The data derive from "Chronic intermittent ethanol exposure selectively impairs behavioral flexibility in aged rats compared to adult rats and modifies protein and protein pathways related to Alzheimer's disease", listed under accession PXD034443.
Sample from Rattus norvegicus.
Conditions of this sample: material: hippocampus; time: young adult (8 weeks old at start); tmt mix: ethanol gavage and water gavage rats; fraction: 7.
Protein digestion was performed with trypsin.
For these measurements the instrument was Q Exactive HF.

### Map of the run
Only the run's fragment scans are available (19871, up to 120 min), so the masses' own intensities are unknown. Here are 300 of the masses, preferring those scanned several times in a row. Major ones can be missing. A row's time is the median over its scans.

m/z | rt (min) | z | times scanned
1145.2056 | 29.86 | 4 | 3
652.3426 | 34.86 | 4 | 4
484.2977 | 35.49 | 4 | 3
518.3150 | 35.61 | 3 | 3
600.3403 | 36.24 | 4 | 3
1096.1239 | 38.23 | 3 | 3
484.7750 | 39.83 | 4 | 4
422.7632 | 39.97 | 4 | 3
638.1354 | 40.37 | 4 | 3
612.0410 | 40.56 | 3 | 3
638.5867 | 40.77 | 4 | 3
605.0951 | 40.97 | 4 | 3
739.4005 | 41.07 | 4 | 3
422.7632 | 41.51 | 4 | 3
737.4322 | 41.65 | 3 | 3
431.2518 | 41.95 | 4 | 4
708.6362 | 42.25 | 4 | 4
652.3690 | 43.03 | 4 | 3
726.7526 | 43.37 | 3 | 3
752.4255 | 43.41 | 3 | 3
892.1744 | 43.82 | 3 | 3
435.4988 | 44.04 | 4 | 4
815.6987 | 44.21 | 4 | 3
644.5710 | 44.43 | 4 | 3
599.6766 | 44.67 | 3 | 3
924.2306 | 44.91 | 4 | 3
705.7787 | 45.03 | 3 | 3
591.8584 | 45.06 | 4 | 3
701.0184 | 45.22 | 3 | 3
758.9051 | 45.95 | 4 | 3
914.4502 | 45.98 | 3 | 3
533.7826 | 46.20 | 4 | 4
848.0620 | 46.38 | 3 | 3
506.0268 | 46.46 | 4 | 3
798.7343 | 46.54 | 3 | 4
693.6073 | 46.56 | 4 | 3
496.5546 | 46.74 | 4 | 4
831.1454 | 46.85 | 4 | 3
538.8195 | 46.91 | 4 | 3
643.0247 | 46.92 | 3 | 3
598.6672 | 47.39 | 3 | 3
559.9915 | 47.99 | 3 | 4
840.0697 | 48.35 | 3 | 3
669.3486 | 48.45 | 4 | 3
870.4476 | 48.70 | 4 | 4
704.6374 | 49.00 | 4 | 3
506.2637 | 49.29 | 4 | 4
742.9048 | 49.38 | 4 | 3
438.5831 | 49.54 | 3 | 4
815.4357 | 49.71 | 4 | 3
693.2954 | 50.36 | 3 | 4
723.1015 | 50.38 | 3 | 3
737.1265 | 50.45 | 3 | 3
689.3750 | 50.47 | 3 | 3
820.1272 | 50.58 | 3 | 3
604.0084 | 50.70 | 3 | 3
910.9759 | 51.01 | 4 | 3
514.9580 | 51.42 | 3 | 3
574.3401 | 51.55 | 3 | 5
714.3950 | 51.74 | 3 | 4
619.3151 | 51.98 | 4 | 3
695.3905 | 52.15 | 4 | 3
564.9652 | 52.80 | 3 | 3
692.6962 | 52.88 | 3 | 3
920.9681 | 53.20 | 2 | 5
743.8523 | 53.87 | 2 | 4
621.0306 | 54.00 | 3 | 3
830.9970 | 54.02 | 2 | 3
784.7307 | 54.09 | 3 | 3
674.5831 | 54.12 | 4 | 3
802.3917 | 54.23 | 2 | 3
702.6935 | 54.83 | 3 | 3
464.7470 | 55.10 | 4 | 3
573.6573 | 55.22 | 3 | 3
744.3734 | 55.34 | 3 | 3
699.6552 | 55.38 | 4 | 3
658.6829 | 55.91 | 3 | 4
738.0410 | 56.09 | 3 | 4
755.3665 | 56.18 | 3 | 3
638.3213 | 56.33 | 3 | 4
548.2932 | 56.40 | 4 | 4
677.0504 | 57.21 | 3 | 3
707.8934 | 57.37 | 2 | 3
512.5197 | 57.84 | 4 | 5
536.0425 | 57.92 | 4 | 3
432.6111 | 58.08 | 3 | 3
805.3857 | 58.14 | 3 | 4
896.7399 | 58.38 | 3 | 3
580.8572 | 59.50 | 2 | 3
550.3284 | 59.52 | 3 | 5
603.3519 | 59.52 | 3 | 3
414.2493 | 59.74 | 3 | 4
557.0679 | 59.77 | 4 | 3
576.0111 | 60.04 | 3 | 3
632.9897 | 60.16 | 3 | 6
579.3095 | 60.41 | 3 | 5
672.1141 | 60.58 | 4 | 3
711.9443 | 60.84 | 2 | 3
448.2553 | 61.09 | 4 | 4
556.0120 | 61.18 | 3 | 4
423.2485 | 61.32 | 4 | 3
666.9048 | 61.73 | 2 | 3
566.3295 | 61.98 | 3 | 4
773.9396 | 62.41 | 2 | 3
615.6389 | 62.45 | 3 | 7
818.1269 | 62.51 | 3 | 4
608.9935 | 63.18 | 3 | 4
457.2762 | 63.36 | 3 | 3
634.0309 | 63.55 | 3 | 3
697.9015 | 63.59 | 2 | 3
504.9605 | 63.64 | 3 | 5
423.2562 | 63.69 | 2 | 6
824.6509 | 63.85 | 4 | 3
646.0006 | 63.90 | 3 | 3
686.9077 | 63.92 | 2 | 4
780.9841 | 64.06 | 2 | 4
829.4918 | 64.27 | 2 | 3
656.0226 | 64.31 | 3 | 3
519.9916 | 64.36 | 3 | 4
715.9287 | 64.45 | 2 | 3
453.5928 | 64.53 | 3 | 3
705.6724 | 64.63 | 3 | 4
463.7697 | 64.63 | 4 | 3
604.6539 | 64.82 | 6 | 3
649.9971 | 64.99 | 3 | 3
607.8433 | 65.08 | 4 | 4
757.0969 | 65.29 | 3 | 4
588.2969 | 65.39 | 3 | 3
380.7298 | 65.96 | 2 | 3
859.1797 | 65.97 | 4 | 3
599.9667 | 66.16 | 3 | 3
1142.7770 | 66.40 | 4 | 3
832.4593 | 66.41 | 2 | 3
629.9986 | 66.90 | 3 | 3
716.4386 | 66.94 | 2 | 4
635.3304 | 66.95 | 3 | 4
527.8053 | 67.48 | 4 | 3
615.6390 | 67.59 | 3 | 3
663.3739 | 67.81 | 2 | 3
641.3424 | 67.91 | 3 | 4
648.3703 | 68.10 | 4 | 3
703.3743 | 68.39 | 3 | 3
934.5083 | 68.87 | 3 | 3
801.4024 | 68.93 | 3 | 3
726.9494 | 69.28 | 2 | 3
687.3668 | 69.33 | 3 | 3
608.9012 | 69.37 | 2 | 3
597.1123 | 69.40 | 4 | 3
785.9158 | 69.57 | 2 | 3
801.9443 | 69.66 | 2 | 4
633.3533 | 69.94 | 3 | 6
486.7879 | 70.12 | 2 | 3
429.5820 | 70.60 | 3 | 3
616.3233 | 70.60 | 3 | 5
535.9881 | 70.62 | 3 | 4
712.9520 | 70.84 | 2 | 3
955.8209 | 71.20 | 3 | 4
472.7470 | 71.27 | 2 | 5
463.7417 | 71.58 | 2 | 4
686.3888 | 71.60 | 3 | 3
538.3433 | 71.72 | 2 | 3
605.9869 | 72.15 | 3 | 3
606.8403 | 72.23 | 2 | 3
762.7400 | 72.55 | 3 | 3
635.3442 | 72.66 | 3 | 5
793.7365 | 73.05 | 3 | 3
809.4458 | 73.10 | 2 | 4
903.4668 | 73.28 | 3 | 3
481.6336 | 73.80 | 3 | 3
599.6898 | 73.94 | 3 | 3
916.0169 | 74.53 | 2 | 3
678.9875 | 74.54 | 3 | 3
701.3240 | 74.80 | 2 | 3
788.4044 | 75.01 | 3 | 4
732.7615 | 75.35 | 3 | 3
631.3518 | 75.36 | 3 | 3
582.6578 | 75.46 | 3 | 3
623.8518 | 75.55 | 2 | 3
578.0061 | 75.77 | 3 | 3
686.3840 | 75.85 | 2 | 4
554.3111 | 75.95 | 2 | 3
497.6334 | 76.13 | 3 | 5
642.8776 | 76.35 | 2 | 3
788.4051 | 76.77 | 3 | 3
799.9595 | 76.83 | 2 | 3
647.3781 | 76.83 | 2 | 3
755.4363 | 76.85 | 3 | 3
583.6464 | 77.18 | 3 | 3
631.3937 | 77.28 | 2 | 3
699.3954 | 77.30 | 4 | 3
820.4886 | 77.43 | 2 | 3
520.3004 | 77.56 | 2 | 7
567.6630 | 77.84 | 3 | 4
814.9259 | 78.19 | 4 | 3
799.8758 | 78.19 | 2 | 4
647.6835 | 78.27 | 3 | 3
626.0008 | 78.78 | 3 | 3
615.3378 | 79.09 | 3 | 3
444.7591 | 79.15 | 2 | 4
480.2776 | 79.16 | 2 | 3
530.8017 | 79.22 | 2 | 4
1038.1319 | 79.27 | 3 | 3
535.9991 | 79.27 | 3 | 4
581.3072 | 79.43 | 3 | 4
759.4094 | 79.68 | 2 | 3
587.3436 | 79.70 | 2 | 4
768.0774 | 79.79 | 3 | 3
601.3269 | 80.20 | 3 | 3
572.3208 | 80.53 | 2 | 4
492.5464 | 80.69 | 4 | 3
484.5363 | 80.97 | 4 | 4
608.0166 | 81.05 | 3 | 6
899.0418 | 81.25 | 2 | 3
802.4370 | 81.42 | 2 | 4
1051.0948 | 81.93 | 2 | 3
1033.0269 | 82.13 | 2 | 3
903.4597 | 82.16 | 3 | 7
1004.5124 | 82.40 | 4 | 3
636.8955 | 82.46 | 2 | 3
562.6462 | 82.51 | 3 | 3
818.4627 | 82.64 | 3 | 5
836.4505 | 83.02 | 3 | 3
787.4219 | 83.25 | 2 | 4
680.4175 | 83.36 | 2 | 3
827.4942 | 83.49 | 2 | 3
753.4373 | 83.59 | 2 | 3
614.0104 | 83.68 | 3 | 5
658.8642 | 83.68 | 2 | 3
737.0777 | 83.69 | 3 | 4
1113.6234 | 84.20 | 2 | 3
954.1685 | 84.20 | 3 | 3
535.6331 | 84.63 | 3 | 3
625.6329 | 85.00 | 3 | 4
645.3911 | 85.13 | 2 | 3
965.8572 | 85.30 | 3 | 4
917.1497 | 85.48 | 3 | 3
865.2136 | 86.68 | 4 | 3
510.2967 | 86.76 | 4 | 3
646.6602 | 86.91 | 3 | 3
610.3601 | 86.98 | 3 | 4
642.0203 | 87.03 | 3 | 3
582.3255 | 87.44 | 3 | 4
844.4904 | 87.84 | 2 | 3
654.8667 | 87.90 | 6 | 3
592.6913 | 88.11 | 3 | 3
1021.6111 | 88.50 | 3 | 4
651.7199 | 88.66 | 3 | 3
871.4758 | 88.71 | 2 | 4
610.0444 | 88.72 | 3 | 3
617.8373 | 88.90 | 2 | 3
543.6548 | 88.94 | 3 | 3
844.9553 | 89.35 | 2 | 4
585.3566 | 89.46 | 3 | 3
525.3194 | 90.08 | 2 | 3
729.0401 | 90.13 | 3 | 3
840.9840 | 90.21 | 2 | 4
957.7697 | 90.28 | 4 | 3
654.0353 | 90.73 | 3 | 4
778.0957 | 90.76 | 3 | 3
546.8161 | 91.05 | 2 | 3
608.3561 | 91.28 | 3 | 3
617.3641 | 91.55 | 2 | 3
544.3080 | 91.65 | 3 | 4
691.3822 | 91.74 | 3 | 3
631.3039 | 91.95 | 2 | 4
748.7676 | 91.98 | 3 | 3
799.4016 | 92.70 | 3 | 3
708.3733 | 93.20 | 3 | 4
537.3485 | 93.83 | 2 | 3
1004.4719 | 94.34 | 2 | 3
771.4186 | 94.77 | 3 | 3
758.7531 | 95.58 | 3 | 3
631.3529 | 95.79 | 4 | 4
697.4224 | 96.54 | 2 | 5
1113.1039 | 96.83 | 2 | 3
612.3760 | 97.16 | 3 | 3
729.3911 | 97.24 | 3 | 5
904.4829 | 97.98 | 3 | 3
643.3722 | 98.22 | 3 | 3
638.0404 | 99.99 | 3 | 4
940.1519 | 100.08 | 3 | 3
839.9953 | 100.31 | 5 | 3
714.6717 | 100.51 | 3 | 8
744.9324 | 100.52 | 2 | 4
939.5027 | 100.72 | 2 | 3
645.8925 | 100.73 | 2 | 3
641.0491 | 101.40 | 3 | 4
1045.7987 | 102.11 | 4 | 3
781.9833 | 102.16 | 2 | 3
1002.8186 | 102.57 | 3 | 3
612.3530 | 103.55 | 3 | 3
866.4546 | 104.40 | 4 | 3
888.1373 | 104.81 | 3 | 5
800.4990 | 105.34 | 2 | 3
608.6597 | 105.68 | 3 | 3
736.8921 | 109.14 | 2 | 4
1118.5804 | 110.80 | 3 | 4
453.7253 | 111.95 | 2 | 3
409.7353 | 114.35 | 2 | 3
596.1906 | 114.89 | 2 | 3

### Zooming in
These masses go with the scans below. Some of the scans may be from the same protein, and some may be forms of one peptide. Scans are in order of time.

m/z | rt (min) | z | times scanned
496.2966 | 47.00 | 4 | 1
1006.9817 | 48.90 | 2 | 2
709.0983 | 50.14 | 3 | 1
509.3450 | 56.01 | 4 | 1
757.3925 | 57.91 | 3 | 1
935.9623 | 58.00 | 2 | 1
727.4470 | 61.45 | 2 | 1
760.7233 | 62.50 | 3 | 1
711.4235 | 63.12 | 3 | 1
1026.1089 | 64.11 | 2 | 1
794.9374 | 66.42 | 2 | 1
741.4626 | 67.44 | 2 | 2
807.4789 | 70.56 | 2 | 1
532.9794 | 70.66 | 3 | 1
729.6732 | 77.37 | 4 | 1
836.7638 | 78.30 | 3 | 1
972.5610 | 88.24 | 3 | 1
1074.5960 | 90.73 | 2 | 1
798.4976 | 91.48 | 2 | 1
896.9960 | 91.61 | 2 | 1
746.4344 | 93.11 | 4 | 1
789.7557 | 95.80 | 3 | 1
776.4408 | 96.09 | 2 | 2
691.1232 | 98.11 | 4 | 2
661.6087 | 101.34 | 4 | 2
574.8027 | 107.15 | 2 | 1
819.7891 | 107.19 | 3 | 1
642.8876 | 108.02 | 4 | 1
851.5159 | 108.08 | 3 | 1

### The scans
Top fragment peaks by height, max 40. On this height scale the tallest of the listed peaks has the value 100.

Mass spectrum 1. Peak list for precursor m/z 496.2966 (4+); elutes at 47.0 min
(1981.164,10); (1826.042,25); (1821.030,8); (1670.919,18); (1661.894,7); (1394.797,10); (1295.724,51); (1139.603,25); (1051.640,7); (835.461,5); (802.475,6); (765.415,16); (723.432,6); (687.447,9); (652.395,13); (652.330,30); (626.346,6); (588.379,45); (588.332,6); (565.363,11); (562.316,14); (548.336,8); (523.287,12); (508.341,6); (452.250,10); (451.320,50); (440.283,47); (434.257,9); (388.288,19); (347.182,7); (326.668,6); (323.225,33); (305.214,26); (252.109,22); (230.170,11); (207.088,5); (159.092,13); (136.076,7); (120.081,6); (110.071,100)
Peak annotations: 110.071 imm H, 1295.724 b5, 451.320 y1, 588.379 y2, 305.214 cleaved tag, 562.316 b2, 159.092 imm W, 1394.797 b6, 434.257 b1, 687.447 y3, 548.336 internal K(tmtpro)D, 802.475 y4
Assignment: (tmtpro)-EQWK(tmtpro)DVHK(tmtpro) (near certain, 99%)

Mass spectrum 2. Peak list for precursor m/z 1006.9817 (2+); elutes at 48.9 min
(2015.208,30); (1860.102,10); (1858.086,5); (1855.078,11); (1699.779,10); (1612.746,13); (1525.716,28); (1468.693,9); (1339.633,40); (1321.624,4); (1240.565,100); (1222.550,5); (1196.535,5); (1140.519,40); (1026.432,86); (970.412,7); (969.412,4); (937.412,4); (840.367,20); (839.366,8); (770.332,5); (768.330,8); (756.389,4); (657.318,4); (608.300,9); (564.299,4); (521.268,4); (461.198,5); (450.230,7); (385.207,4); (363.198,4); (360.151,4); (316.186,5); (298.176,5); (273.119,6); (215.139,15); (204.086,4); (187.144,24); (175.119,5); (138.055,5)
Peak annotations: 187.144 a2, 215.139 b2, 608.300 y6, 839.366 y8, 768.330 y7, 450.230 y4, 273.119 internal SGQ, 175.119 y1, 316.186 b3, 298.176 b3-H2O, 521.268 y5, 756.389 b8-H2O, 363.198 y3, 385.207 b4-H2O, 657.318 b7-H2O, 360.151 internal SSGQ
Assignment: TLTSSGQVTLGEAC(cam)SASTSR (very likely, 90%)

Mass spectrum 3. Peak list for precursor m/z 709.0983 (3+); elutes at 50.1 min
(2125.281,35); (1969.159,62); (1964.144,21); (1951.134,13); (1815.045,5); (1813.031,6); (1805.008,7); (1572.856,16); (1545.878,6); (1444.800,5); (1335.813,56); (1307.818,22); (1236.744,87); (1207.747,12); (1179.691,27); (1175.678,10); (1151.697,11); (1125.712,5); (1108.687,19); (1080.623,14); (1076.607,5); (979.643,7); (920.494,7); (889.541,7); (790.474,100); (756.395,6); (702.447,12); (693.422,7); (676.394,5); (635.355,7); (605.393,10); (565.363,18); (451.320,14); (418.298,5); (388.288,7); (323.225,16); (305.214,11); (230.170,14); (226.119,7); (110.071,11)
Peak annotations: 790.474 y4, 1236.744 b5, 1335.813 b6, 2125.281 p, 1307.818 a6, 1108.687 b4, 565.363 y2, 451.320 y1, 305.214 cleaved tag, 226.119 internal PQ, 693.422 y3, 889.541 y5, 979.643 b3, 418.298 b1, 676.394 y3-NH3
Assignment: (tmtpro)-LK(tmtpro)EEQVPQNK(tmtpro) (near certain, 99%)

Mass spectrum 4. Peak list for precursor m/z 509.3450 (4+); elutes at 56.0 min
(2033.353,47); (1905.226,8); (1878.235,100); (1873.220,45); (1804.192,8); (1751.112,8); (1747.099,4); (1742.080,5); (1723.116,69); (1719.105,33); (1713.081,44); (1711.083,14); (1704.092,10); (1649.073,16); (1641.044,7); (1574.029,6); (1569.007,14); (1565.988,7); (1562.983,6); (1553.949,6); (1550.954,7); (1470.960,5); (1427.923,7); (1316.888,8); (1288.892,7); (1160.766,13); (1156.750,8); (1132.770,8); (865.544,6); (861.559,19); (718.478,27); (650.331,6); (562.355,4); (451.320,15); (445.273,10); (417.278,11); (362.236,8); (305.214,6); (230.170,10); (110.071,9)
Peak annotations: 718.478 y4, 451.320 y1, 1316.888 b3, 1288.892 a3, 305.214 cleaved tag, 865.544 y5, 1470.960 b5
Assignment: (tmtpro)-K(tmtpro)K(tmtpro)FPGIK(tmtpro) (very likely, 90%)

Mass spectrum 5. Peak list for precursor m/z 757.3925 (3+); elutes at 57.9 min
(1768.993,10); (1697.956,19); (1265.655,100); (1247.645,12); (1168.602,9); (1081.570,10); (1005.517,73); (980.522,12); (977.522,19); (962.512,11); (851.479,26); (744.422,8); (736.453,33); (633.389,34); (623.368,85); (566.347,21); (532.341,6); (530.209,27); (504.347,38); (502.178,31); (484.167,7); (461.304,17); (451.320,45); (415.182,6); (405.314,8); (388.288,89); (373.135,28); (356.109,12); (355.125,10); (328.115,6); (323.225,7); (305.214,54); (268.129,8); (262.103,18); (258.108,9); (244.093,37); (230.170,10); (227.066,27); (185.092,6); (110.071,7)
Peak annotations: 1265.655 y9, 623.368 y3, 1005.517 b6, 305.214 cleaved tag, 451.320 y1, 504.347 internal AK(tmtpro), 244.093 internal DQ, 633.389 internal EAK(tmtpro), 736.453 y4, 502.178 b4, 373.135 b3, 227.066 b2-H2O, 530.209 internal PSTED, 851.479 y5, 566.347 y2, 977.522 a6, 1697.956 y10, 1247.645 y9-H2O, 980.522 y6, 356.109 b3-NH3, 962.512 y6-H2O, 1768.993 y11, 355.125 b3-H2O, 1081.570 y7, 258.108 internal QE, 1168.602 y8, 484.167 b4-H2O, 415.182 internal PSTE, 185.092 internal PS
Assignment: (ac)-SDQEAK(tmtpro)PSTEDLGDK(tmtpro) (near certain, 99%)

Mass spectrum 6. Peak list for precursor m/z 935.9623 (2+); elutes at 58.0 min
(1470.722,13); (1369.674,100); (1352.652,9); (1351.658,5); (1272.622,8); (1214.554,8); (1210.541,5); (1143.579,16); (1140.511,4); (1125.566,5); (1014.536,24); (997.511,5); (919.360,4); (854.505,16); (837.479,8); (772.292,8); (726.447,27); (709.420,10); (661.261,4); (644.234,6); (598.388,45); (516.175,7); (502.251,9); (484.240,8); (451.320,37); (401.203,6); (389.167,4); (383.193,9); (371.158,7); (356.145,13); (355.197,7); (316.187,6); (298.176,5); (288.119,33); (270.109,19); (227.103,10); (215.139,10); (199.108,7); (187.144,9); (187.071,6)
Peak annotations: 1369.674 y8, 598.388 y2, 451.320 y1, 288.119 b3, 726.447 y3, 1014.536 y5, 270.109 b3-H2O, 1143.579 y6, 854.505 y4, 356.145 internal PEE, 1470.722 y9, 227.103 internal PE, 709.420 y3-NH3, 215.139 internal TL, 1352.652 y8-NH3, 383.193 b4-H2O, 502.251 b5, 187.144 internal TL-CO, 837.479 y4-NH3, 772.292 internal PEEC(cam)QQ, 484.240 b5-H2O, 1272.622 y7, 516.175 internal PEEC(cam), 199.108 internal TP, 316.187 internal TLT, 187.071 b2, 401.203 b4, 644.234 internal PEEC(cam)Q, 997.511 y5-NH3, 1351.658 y8-H2O, 298.176 internal TLT-H2O, 1125.566 y6-H2O
Assignment: ADTLTPEEC(cam)QQFK(tmtpro) (near certain, 99%)

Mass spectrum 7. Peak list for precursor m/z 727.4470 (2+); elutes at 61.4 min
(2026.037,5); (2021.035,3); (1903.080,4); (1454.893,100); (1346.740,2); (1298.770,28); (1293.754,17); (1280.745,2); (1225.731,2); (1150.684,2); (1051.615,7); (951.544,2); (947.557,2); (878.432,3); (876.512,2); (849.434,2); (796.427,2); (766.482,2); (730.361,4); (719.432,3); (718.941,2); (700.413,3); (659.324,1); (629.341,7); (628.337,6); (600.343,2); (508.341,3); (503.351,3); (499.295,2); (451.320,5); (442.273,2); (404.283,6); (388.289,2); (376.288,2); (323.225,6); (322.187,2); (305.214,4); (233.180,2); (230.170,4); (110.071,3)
Peak annotations: 404.283 b1, 451.320 y1, 305.214 cleaved tag, 508.341 y2, 503.351 b2, 951.544 y7, 876.512 y6-H2O, 376.288 a1
Assignment: (tmtpro)-VVGESGLGK(tmtpro) (very likely, 90%)

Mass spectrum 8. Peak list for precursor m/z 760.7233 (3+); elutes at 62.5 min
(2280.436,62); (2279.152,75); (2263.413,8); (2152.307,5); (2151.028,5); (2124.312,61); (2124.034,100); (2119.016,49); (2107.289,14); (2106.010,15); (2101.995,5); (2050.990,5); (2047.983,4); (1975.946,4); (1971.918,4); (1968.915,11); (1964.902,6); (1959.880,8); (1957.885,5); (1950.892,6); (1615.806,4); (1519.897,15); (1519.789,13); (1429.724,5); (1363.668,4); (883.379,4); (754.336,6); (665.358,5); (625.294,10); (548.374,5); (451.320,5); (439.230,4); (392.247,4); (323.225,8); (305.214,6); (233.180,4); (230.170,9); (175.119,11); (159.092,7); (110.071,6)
Peak annotations: 175.119 y1, 625.294 y5, 159.092 imm W, 305.214 cleaved tag, 754.336 y6, 1429.724 y9, 665.358 b3, 1615.806 y10, 439.230 y3, 883.379 y7, 392.247 b1
Assignment: (tmtpro)-SSWWNK(tmtpro)EEGETYR (very likely, 90%)

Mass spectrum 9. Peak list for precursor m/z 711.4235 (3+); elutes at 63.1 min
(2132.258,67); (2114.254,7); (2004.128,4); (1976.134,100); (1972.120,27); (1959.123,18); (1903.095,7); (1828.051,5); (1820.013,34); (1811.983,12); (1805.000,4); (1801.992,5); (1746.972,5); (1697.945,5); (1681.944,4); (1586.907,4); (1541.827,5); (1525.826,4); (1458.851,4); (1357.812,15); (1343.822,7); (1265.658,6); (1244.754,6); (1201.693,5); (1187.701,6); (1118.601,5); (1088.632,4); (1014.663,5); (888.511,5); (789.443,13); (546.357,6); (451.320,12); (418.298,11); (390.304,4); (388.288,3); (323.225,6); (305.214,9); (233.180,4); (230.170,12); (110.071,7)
Peak annotations: 2132.258 p, 789.443 b4, 451.320 y1, 418.298 b1, 305.214 cleaved tag, 1343.822 y6, 1244.754 y5, 546.357 b2, 1014.663 y3, 1118.601 b7, 1697.945 y9-NH3, 888.511 b5, 1586.907 y8, 390.304 a1, 1458.851 y7, 1681.944 b9
Assignment: (tmtpro)-LQQDVTEMK(tmtpro)K(tmtpro) (near certain, 99%)

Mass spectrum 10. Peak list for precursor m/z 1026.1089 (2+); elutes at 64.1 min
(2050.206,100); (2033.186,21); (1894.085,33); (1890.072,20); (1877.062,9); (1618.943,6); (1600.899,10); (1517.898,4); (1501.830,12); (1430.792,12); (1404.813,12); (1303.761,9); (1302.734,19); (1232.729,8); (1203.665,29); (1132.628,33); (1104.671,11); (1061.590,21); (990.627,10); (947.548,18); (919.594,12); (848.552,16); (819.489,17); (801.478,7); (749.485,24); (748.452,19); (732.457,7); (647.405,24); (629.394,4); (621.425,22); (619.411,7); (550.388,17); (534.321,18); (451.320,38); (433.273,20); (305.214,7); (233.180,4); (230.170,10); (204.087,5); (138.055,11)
Peak annotations: 451.320 y1, 1132.628 b8, 1203.665 b9, 647.405 b3, 749.485 y4, 621.425 y3, 1061.590 b7, 433.273 b1, 1302.734 b10, 748.452 b4, 947.548 b6, 534.321 b2, 819.489 b5, 550.388 y2, 848.552 y5, 919.594 y6, 1430.792 b11, 1404.813 y11, 1501.830 b12, 1104.671 y8, 990.627 y7, 1600.899 b13, 1303.761 y10, 1232.729 y9, 732.457 y4-NH3, 619.411 a3, 305.214 cleaved tag, 801.478 b5-H2O, 1618.943 y13, 629.394 b3-H2O, 1517.898 y12
Assignment: (tmtpro)-QTITAQNAAVQAVK(tmtpro) (near certain, 99%)

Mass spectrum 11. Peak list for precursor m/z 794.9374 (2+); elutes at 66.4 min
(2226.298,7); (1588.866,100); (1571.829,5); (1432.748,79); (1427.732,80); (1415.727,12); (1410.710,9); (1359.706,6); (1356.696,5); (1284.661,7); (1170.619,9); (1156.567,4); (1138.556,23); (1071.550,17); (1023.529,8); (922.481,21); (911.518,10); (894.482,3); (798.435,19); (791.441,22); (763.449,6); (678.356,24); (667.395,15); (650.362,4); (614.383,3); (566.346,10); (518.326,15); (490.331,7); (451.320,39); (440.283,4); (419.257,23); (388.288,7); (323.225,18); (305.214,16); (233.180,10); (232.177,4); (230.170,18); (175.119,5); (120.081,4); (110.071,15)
Peak annotations: 1588.866 p, 451.320 y1, 678.356 b3, 419.257 b1, 1138.556 b7, 791.441 b4, 922.481 b5, 798.435 y4, 1071.550 y6, 305.214 cleaved tag, 667.395 y3, 518.326 b2, 911.518 y5, 566.346 y2, 1170.619 y7, 1023.529 b6, 490.331 a2, 763.449 a4, 650.362 a3, 894.482 a5
Assignment: (tmtpro)-NVC(cam)LMTDK(tmtpro) (near certain, 99%)

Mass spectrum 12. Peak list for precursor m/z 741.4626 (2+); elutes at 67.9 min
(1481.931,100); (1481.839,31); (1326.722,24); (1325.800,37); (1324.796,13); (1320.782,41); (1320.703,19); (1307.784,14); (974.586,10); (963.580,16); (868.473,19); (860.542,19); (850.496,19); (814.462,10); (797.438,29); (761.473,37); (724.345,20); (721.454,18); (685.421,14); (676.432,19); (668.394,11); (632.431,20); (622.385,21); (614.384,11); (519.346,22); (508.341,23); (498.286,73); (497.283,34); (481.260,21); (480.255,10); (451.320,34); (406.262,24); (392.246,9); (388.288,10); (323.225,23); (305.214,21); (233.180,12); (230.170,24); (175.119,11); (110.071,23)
Peak annotations: 761.473 b4, 451.320 y1, 406.262 b1, 508.341 y2, 519.346 b2, 622.385 y3, 305.214 cleaved tag, 632.431 b3, 860.542 b5, 850.496 y5, 721.454 y4, 963.580 y6, 974.586 b6
Assignment: (tmtpro)-TIIEVNGK(tmtpro) (near certain, 99%)

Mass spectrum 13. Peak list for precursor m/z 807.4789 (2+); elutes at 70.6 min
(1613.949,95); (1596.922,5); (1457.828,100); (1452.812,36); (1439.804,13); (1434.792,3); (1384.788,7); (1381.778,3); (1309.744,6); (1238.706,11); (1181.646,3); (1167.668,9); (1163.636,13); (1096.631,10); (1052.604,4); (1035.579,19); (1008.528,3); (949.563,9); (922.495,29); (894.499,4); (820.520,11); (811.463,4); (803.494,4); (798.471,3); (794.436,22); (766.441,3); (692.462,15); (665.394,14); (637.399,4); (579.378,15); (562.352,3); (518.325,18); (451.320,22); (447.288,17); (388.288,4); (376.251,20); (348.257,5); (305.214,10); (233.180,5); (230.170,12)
Peak annotations: 1613.949 p, 922.495 b6, 794.436 b5, 451.320 y1, 376.251 b1, 1035.579 b7, 518.325 b3, 447.288 b2, 579.378 y2, 692.462 y3, 665.394 b4, 1163.636 b8, 1238.706 y8, 820.520 y4, 1096.631 y6, 305.214 cleaved tag, 949.563 y5, 1167.668 y7, 348.257 a1, 894.499 a6, 637.399 a4, 803.494 y4-NH3, 562.352 y2-NH3, 766.441 a5, 798.471 p-H2O++
Assignment: (tmtpro)-AAAFEQLQK(tmtpro) (near certain, 99%)

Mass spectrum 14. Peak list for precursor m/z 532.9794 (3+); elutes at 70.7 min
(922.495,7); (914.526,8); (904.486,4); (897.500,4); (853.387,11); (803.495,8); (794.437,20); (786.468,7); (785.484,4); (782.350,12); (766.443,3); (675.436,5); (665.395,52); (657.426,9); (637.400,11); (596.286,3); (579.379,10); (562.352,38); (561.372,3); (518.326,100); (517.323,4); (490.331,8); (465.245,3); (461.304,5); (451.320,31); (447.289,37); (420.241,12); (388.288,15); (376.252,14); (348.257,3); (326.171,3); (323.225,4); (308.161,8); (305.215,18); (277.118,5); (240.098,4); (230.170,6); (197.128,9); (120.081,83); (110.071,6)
Peak annotations: 518.326 b3, 120.081 imm F, 665.395 b4, 562.352 y2, 447.289 b2, 451.320 y1, 794.437 b5, 305.215 cleaved tag, 376.252 b1, 637.400 a4, 657.426 y3-H2O, 490.331 a3, 803.495 y4, 914.526 y5-H2O, 786.468 y4-NH3, 922.495 b6, 277.118 internal FE, 675.436 y3, 904.486 b6-H2O, 785.484 y4-H2O, 348.257 a1, 766.443 a5
Assignment: (tmtpro)-AAAFEQLQ(-nh3)K(tmtpro) (long shot, 35%)

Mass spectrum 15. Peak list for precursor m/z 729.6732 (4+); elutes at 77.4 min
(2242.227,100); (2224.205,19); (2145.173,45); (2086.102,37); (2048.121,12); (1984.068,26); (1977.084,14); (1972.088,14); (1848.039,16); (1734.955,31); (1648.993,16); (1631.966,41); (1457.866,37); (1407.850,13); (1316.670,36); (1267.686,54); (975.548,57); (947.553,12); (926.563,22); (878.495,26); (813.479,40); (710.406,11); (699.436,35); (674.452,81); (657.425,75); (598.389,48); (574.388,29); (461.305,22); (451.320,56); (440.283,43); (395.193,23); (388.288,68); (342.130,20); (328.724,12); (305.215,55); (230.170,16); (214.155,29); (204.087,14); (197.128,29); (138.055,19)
Peak annotations: 451.320 y1, 305.215 cleaved tag, 1267.686 y8, 598.389 y2, 1631.966 b9-NH3, 813.479 y4, 699.436 y3, 395.193 internal PPAE, 926.563 y5, 342.130 internal PED, 1648.993 b9, 1972.088 b12-H2O
Assignment: (tmtpro)-QLK(tmtpro)PPAELYPEDINTFK(tmtpro) (very likely, 90%)

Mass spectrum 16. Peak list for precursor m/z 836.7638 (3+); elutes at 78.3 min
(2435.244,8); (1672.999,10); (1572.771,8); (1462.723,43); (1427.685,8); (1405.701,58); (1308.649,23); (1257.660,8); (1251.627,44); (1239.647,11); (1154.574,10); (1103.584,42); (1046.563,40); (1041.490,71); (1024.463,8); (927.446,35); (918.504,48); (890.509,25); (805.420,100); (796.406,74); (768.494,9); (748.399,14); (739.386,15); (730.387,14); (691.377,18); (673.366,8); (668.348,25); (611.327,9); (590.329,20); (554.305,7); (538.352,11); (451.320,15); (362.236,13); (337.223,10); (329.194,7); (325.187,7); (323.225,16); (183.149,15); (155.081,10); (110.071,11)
Peak annotations: 805.420 b6, 796.406 y9, 1041.490 y11, 1405.701 y15, 918.504 b7, 1251.627 y13, 1462.723 y16, 1103.584 b9, 1046.563 b8, 927.446 y10, 890.509 a7, 668.348 y7, 1308.649 y14, 590.329 b3, 691.377 b4, 739.386 y8, 748.399 b5, 730.387 b5-H2O, 362.236 b1, 1239.647 b11-H2O, 1154.574 y12, 155.081 internal GP, 611.327 y6, 1024.463 y11-NH3, 673.366 b4-H2O, 1257.660 b11, 329.194 y3, 325.187 internal PIN, 554.305 y5
Assignment: (tmtpro)-GPMTGGIQGPGPINMGAGGPQGPR (near certain, 99%)

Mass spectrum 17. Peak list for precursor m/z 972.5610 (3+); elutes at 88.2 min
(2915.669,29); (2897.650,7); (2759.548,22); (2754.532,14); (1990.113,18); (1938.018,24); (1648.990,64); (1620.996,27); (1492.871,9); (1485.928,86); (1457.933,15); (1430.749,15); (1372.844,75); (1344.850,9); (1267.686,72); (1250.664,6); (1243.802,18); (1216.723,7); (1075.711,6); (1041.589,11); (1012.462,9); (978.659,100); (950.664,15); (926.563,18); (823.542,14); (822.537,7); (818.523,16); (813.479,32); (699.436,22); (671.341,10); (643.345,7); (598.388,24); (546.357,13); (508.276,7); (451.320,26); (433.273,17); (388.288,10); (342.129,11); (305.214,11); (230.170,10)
Same neutral mass as scan 15, at another charge, but 11 min later. Recurring here: that scan's b9, y1, y2, y3, y4, y5 and y8.
Peak annotations: 978.659 b3, 1485.928 b8, 1372.844 b7, 1267.686 y8, 1648.990 b9, 813.479 y4, 2915.669 p, 1620.996 a9, 451.320 y1, 1938.018 y14, 598.388 y2, 699.436 y3, 926.563 y5, 1243.802 b6, 1990.113 b12, 433.273 b1, 1457.933 a8, 1430.749 y9, 950.664 a3, 546.357 b2, 1041.589 y6, 305.214 cleaved tag, 342.129 internal PED, 671.341 internal PPAELY, 1344.850 a7, 508.276 internal PPAEL, 1075.711 b4, 1250.664 y8-NH3
Assignment: (tmtpro)-QLK(tmtpro)PPAELYPEDINTFK(tmtpro) (near certain, 99%)

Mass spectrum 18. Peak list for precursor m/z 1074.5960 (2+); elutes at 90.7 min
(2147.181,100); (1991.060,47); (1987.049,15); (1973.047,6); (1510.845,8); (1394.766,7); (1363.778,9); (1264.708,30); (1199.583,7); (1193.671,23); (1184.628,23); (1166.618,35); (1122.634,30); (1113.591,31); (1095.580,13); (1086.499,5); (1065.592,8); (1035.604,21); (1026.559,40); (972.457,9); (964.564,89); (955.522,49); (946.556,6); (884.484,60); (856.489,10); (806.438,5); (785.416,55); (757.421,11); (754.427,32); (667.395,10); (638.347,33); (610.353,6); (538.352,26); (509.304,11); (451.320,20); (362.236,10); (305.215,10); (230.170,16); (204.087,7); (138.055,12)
Peak annotations: 964.564 y6, 884.484 b5, 785.416 b4, 955.522 b6, 1026.559 b7, 1166.618 b9-H2O, 638.347 b3, 754.427 y4, 1113.591 b8, 1264.708 y10, 1122.634 y8, 538.352 y2, 1184.628 b9, 1193.671 y9, 1035.604 y7, 451.320 y1, 1095.580 b8-H2O, 757.421 a4, 509.304 b2, 667.395 y3, 305.215 cleaved tag, 856.489 a5, 362.236 b1, 1363.778 y11, 1065.592 p-H2O++, 1510.845 y12, 1394.766 b11, 946.556 y6-H2O, 610.353 a3
Assignment: (tmtpro)-GFEFVAASAPISESK(tmtpro) (near certain, 99%)

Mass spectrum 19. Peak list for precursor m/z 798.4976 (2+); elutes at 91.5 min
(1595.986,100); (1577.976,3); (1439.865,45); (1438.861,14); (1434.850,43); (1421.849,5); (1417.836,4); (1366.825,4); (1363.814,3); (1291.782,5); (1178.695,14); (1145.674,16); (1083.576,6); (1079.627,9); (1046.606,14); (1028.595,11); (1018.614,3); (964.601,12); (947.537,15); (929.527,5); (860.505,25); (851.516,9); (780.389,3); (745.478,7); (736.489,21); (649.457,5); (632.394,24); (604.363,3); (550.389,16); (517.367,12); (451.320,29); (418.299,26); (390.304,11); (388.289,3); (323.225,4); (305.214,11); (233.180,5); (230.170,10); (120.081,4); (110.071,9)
Peak annotations: 1595.986 p, 451.320 y1, 418.299 b1, 860.505 b5, 632.394 b3, 736.489 y4, 550.389 y2, 1145.674 b8, 947.537 b6, 1046.606 b7, 1178.695 y8, 964.601 y6, 517.367 b2, 390.304 a1, 305.214 cleaved tag, 1028.595 b7-H2O, 851.516 y5, 1079.627 y7, 745.478 b4, 649.457 y3, 929.527 b6-H2O, 1018.614 a7
Assignment: (tmtpro)-IVDLDSVVK(tmtpro) (near certain, 99%)

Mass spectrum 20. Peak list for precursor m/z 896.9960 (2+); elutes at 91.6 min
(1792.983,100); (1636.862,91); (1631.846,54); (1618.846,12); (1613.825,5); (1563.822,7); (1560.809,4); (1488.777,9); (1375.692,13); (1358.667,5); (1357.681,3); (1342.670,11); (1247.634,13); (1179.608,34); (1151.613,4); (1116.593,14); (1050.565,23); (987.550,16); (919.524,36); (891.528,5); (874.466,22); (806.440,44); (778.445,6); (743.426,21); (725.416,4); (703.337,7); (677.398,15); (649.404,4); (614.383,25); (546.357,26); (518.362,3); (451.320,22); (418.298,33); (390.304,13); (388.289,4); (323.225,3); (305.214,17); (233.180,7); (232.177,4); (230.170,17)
Peak annotations: 1792.983 p, 806.440 b4, 919.524 b5, 1179.608 b7, 418.298 b1, 546.357 b2, 614.383 y2, 1050.565 b6, 874.466 y4, 451.320 y1, 743.426 y3, 305.214 cleaved tag, 987.550 y5, 677.398 b3, 1116.593 y6, 1375.692 y8, 1247.634 y7, 390.304 a1, 1342.670 b8, 778.445 a4, 891.528 a5, 1358.667 y8-NH3, 649.404 a3, 725.416 y3-H2O, 1151.613 a7, 1357.681 y8-H2O, 518.362 a2
Assignment: (tmtpro)-LQMELMEYK(tmtpro) (near certain, 99%)

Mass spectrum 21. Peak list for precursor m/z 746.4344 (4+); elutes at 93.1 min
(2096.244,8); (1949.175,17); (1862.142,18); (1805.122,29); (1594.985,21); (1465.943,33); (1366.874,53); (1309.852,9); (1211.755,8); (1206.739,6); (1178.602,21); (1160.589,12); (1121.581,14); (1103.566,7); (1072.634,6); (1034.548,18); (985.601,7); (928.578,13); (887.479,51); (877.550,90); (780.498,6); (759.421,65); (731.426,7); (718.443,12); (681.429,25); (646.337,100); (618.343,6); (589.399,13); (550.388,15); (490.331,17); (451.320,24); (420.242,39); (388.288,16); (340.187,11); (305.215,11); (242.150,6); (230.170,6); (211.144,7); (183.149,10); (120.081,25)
Peak annotations: 646.337 b3, 877.550 y5, 759.421 b4, 1366.874 y7, 887.479 b5, 420.242 b1, 1465.943 y8, 1805.122 y11, 681.429 y3, 120.081 imm F, 451.320 y1, 1178.602 b8, 1594.985 y9, 1034.548 b6, 1862.142 y12, 1949.175 y13, 490.331 internal GK(tmtpro), 550.388 y2, 1121.581 b7, 928.578 internal PLEVGK(tmtpro), 589.399 internal VGK(tmtpro), 1160.589 b8-H2O, 718.443 internal EVGK(tmtpro), 340.187 internal PEI, 305.215 cleaved tag, 183.149 internal PL-CO, 1309.852 y6, 2096.244 y14, 731.426 a4, 1103.566 b7-H2O, 211.144 internal PL, 618.343 a3, 780.498 y4, 242.150 internal IQ
Assignment: (tmtpro)-DPEIQFSGPLEVGK(tmtpro)PVMVK(tmtpro) (near certain, 99%)

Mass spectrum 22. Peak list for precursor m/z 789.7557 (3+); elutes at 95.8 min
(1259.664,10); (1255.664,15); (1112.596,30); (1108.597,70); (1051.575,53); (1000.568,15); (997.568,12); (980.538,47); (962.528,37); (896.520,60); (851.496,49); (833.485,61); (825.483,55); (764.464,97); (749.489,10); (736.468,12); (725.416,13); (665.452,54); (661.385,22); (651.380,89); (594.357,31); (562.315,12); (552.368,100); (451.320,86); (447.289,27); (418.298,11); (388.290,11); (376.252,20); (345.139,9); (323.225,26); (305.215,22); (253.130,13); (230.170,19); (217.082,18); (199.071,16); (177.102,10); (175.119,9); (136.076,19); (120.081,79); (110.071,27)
Peak annotations: 552.368 y2, 764.464 b5, 651.380 b4, 451.320 y1, 120.081 imm F, 1108.597 b9, 833.485 b6-H2O, 896.520 y5, 825.483 y4, 665.452 y3, 1051.575 b8, 851.496 b6, 980.538 b7, 962.528 b7-H2O, 594.357 b3, 1112.596 y7, 447.289 b2, 305.215 cleaved tag, 376.252 b1, 217.082 internal SE, 199.071 internal SE-H2O, 1255.664 b10, 997.568 y6, 736.468 a5, 1259.664 y8, 345.139 internal SEAG
Assignment: (tmtpro)-AAFGLSEAGFN(deam)TAC(cam)LTK(tmtpro) (near certain, 99%)

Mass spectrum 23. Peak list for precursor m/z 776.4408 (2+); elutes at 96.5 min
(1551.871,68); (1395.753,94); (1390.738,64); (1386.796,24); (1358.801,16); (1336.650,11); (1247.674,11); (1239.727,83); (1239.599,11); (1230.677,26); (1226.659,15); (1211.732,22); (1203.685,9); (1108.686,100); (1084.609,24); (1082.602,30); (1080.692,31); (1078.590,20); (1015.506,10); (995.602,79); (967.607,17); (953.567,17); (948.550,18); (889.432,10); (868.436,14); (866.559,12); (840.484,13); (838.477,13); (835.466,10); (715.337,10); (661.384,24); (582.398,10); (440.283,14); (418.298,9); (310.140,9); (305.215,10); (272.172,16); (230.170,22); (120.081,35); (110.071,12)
Peak annotations: 1108.686 b4, 1239.727 b5, 995.602 b3, 1551.871 p, 120.081 imm F, 1080.692 a4, 1386.796 b6, 1211.732 a5, 967.607 a3, 1358.801 a6, 866.559 b2, 305.215 cleaved tag
Assignment: (tmtpro)-K(tmtpro)EELMFF (very likely, 90%)

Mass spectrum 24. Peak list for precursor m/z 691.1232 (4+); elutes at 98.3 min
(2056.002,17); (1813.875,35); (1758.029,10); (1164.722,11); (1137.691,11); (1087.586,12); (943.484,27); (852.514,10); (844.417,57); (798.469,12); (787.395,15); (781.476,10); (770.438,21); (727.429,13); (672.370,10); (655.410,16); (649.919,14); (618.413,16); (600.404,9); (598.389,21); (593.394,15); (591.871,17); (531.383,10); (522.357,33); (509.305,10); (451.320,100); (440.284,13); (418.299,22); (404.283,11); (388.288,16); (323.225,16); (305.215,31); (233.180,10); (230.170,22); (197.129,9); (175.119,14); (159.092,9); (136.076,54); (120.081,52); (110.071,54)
Peak annotations: 451.320 y1, 110.071 imm H, 136.076 imm Y, 1813.875 b13, 522.357 y2, 305.215 cleaved tag, 418.299 b1, 2056.002 b15, 618.413 b3, 593.394 y3, 531.383 b2, 852.514 b5, 781.476 b4, 600.404 b3-H2O
Assignment: (tmtpro)-LLSYASYC(cam)IEHGDLELAAK(tmtpro) (near certain, 99%)

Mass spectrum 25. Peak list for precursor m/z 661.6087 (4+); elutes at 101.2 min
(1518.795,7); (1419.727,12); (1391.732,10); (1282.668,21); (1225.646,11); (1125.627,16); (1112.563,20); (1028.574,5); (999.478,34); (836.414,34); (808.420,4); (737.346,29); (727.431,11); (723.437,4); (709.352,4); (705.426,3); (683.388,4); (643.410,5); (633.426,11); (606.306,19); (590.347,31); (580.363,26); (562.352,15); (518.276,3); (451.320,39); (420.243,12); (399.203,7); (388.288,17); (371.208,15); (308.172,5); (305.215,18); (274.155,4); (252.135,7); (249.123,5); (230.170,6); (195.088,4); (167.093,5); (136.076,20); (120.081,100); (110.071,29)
Peak annotations: 120.081 imm F, 451.320 y1, 836.414 b5, 999.478 b6, 737.346 b4, 110.071 imm H, 580.363 y2, 1282.668 b9, 1112.563 b7, 136.076 imm Y, 606.306 b3, 305.215 cleaved tag, 1125.627 y7, 562.352 y2-H2O, 1419.727 b10, 420.243 b1, 727.431 y3, 1225.646 b8, 1391.732 a10, 399.203 internal PPGF, 1518.795 b11, 252.135 internal PPG, 167.093 internal GH-CO, 308.172 internal IGH, 1028.574 y6, 709.352 a4, 195.088 internal GH, 808.420 b12++
Assignment: (tmtpro)-N(deam)GEMVYIIGHVPPGFFEK(tmtpro) (near certain, 99%)

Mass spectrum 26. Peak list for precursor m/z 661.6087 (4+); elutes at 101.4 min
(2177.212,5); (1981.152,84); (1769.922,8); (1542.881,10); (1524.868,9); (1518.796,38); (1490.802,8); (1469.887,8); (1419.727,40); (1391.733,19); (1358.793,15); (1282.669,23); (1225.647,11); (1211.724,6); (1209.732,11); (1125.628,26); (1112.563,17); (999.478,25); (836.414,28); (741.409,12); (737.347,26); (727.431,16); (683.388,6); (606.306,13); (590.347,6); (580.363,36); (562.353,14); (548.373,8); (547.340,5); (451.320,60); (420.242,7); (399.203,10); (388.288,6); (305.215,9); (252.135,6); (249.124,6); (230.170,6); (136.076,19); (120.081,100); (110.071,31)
The same precursor as scan 25 and at about the same time. The peaks in common include scan 25's b8, b9, b10, b11, y1, y2, y3 and y7.
Peak annotations: 120.081 imm F, 451.320 y1, 1419.727 b10, 1518.796 b11, 580.363 y2, 110.071 imm H, 836.414 b5, 737.347 b4, 1125.628 y7, 999.478 b6, 1282.669 b9, 136.076 imm Y, 1391.733 a10, 1112.563 b7, 727.431 y3, 562.353 y2-H2O, 606.306 b3, 1225.647 b8, 399.203 internal PPGF, 305.215 cleaved tag, 1490.802 a11, 1769.922 b14, 420.242 b1, 252.135 internal PPG
Assignment: (tmtpro)-N(deam)GEMVYIIGHVPPGFFEK(tmtpro) (near certain, 99%)

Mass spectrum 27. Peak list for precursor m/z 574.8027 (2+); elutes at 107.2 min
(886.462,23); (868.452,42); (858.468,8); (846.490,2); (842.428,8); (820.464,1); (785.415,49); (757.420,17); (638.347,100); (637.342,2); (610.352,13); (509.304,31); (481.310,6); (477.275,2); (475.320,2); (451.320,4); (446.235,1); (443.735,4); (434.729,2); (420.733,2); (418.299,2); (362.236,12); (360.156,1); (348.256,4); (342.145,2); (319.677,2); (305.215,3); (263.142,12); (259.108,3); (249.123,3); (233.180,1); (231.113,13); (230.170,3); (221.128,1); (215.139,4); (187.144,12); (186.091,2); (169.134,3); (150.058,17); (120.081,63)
Peak annotations: 638.347 b3, 120.081 imm F, 785.415 b4, 868.452 b5-H2O, 509.304 b2, 886.462 b5, 757.420 a4, 150.058 y1, 610.352 a3, 231.113 internal FT-H2O, 362.236 b1, 187.144 internal TL-CO, 263.142 y2, 858.468 a5, 481.310 a2, 215.139 internal TL, 305.215 cleaved tag, 249.123 internal FT, 221.128 internal FT-CO
Assignment: (tmtpro)-GFEFTLM (near certain, 99%)

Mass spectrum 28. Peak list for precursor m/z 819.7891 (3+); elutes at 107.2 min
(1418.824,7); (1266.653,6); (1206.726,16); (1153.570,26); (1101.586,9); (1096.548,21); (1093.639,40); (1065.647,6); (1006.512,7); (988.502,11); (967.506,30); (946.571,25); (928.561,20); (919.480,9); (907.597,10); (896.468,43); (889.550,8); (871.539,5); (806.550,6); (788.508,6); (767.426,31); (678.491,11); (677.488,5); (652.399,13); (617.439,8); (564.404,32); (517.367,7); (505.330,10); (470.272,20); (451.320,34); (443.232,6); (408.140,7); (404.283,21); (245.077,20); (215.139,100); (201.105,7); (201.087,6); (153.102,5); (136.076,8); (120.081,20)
Peak annotations: 470.272 y4, 988.502 b8-H2O, 1101.586 b9-H2O, 919.480 b7, 1006.512 b8
Assignment: (tmtpro)-EGNASGVSLLEALDTILPPTR (toss-up, 60%)

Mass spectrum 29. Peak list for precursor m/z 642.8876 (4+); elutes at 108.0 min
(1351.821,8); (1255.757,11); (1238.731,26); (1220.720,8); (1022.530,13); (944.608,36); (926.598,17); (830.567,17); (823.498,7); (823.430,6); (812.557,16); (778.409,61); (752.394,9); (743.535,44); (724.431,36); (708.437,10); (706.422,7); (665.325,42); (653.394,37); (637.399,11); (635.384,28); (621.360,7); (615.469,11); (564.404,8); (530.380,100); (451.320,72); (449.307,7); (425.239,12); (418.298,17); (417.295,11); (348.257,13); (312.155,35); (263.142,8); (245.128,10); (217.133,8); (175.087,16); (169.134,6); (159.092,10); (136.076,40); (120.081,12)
Peak annotations: 451.320 y1, 743.535 b4, 136.076 imm Y, 653.394 y2, 724.431 y3, 944.608 b6, 312.155 internal PVD, 635.384 y2-H2O, 1238.731 b9-NH3, 926.598 b6-H2O, 418.298 b1, 830.567 b5, 812.557 b5-H2O, 425.239 internal PVDI, 1255.757 b9, 159.092 imm W, 1351.821 b10-NH3, 823.498 y4, 706.422 y3-H2O
Assignment: (tmtpro)-LLIVSNPVDILTYVAW(ox)K(tmtpro) (likely, 75%)

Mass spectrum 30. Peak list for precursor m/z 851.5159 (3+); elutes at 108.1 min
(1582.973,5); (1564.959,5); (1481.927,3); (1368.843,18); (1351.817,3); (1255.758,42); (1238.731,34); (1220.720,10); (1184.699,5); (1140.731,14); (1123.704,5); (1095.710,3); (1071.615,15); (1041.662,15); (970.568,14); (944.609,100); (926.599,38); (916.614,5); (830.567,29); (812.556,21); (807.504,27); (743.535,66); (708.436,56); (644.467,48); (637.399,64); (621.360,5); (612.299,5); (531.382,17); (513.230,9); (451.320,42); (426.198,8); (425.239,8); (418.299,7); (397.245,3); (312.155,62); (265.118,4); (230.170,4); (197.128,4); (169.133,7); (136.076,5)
Peak annotations: 944.609 b6, 743.535 b4, 637.399 y2, 312.155 internal PVD, 708.436 y3, 644.467 b3, 1255.758 b9, 451.320 y1, 926.599 b6-H2O, 1238.731 b9-NH3, 830.567 b5, 807.504 y4, 812.556 b5-H2O, 1368.843 b10, 531.382 b2, 1071.615 y6, 1041.662 b7, 1140.731 b8, 970.568 y5, 425.239 internal PVDI, 426.198 internal NPVD, 418.299 b1, 169.133 internal PV-CO, 1582.973 b12, 1564.959 b12-H2O, 916.614 a6, 1184.699 y7, 136.076 imm Y, 1123.704 b8-NH3, 197.128 internal PV, 265.118 internal TY, 1481.927 b11, 1351.817 b10-NH3
Assignment: (tmtpro)-LLIVSNPVDILTYVAWK(tmtpro) (very likely, 90%); or (tmtpro)-IIIVSNPVDILTYVAWK(tmtpro) (long shot, 5%)

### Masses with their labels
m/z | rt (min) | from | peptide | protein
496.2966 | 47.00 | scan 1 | (tmtpro)-EQWK(tmtpro)DVHK(tmtpro) | Ldha
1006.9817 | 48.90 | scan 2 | TLTSSGQVTLGEAC(cam)SASTSR | Kif21a
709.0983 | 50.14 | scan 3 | (tmtpro)-LK(tmtpro)EEQVPQNK(tmtpro) | Ldha
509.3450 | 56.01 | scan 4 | (tmtpro)-K(tmtpro)K(tmtpro)FPGIK(tmtpro) | Dstn
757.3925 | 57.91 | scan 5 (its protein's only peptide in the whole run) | (ac)-SDQEAK(tmtpro)PSTEDLGDK(tmtpro) | Sumo1 (rests on one peptide)
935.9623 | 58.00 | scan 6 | ADTLTPEEC(cam)QQFK(tmtpro) | Septin7
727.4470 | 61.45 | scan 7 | (tmtpro)-VVGESGLGK(tmtpro) | Septin7 (or a close relative)
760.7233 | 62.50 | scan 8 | (tmtpro)-SSWWNK(tmtpro)EEGETYR | Vwa8
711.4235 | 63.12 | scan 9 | (tmtpro)-LQQDVTEMK(tmtpro)K(tmtpro) | Kif21a
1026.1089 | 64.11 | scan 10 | (tmtpro)-QTITAQNAAVQAVK(tmtpro) | Immt
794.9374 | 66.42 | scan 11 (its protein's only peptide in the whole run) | (tmtpro)-NVC(cam)LMTDK(tmtpro) | Adhfe1 (rests on one peptide)
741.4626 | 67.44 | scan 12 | (tmtpro)-TIIEVNGK(tmtpro) | Septin7
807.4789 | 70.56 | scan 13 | (tmtpro)-AAAFEQLQK(tmtpro) | Tomm70
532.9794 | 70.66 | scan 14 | (tmtpro)-AAAFEQLQ(-nh3)K(tmtpro) (only a guess) | Tomm70, if the peptide is right
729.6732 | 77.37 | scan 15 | (tmtpro)-QLK(tmtpro)PPAELYPEDINTFK(tmtpro) | Immt
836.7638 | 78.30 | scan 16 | (tmtpro)-GPMTGGIQGPGPINMGAGGPQGPR | Cstf2t
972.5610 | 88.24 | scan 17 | (tmtpro)-QLK(tmtpro)PPAELYPEDINTFK(tmtpro) | Immt
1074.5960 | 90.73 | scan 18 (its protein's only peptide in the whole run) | (tmtpro)-GFEFVAASAPISESK(tmtpro) | Son (rests on one peptide)
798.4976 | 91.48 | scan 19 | (tmtpro)-IVDLDSVVK(tmtpro) | Immt
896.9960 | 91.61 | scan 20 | (tmtpro)-LQMELMEYK(tmtpro) | Kif21a
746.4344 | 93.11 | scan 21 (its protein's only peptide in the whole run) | (tmtpro)-DPEIQFSGPLEVGK(tmtpro)PVMVK(tmtpro) | Vcam1 (rests on one peptide)
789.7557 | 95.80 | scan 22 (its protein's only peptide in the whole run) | (tmtpro)-AAFGLSEAGFN(deam)TAC(cam)LTK(tmtpro) | Sdha (rests on one peptide)
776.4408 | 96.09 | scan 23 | (tmtpro)-K(tmtpro)EELMFF | Dstn
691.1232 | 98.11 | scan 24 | (tmtpro)-LLSYASYC(cam)IEHGDLELAAK(tmtpro) | Immt
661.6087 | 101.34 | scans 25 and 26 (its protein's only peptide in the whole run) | (tmtpro)-N(deam)GEMVYIIGHVPPGFFEK(tmtpro) | Smpdl3b (rests on one peptide)
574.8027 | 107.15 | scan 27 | (tmtpro)-GFEFTLM | Septin7 (or a close relative)
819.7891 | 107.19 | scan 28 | (tmtpro)-EGNASGVSLLEALDTILPPTR (uncertain) | Eef1a2, if the peptide is right
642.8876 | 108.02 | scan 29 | (tmtpro)-LLIVSNPVDILTYVAW(ox)K(tmtpro) (uncertain) | Ldha, if the peptide is right
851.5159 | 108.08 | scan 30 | (tmtpro)-LLIVSNPVDILTYVAWK(tmtpro) | Ldha

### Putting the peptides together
- Scans 1, 3 and 30: 3 peptides of L-lactate dehydrogenase A chain (Ldha, P04642). These scans cover residues 13-22, 133-149 and 225-232 of its 332 residues. Scan 29 may belong here too.
- Scans 2, 9 and 20: 3 peptides of Kinesin-like protein KIF21A (Kif21a, D3ZCG2). These scans cover residues 396-404, 761-770 and 1422-1441 of its 1672 residues.
- Scans 4 and 23: 2 peptides of Destrin (Dstn, Q7M0E3). These scans cover residues 96-102 and 126-132 of its 165 residues.
- Scans 6, 7, 12 and 27: 4 peptides of Septin-7 (Septin7, Q9WVC0). These scans cover residues 47-62, 195-207 and 252-259 of its 436 residues. 2 of the peptides could also come from a close relative.
- Scans 10, 15, 17, 19 and 24: 4 peptides of MICOS complex subunit MIC60 (Immt, A0A140TAG5). These scans cover residues 232-245, 330-338 and 668-703 of its 753 residues.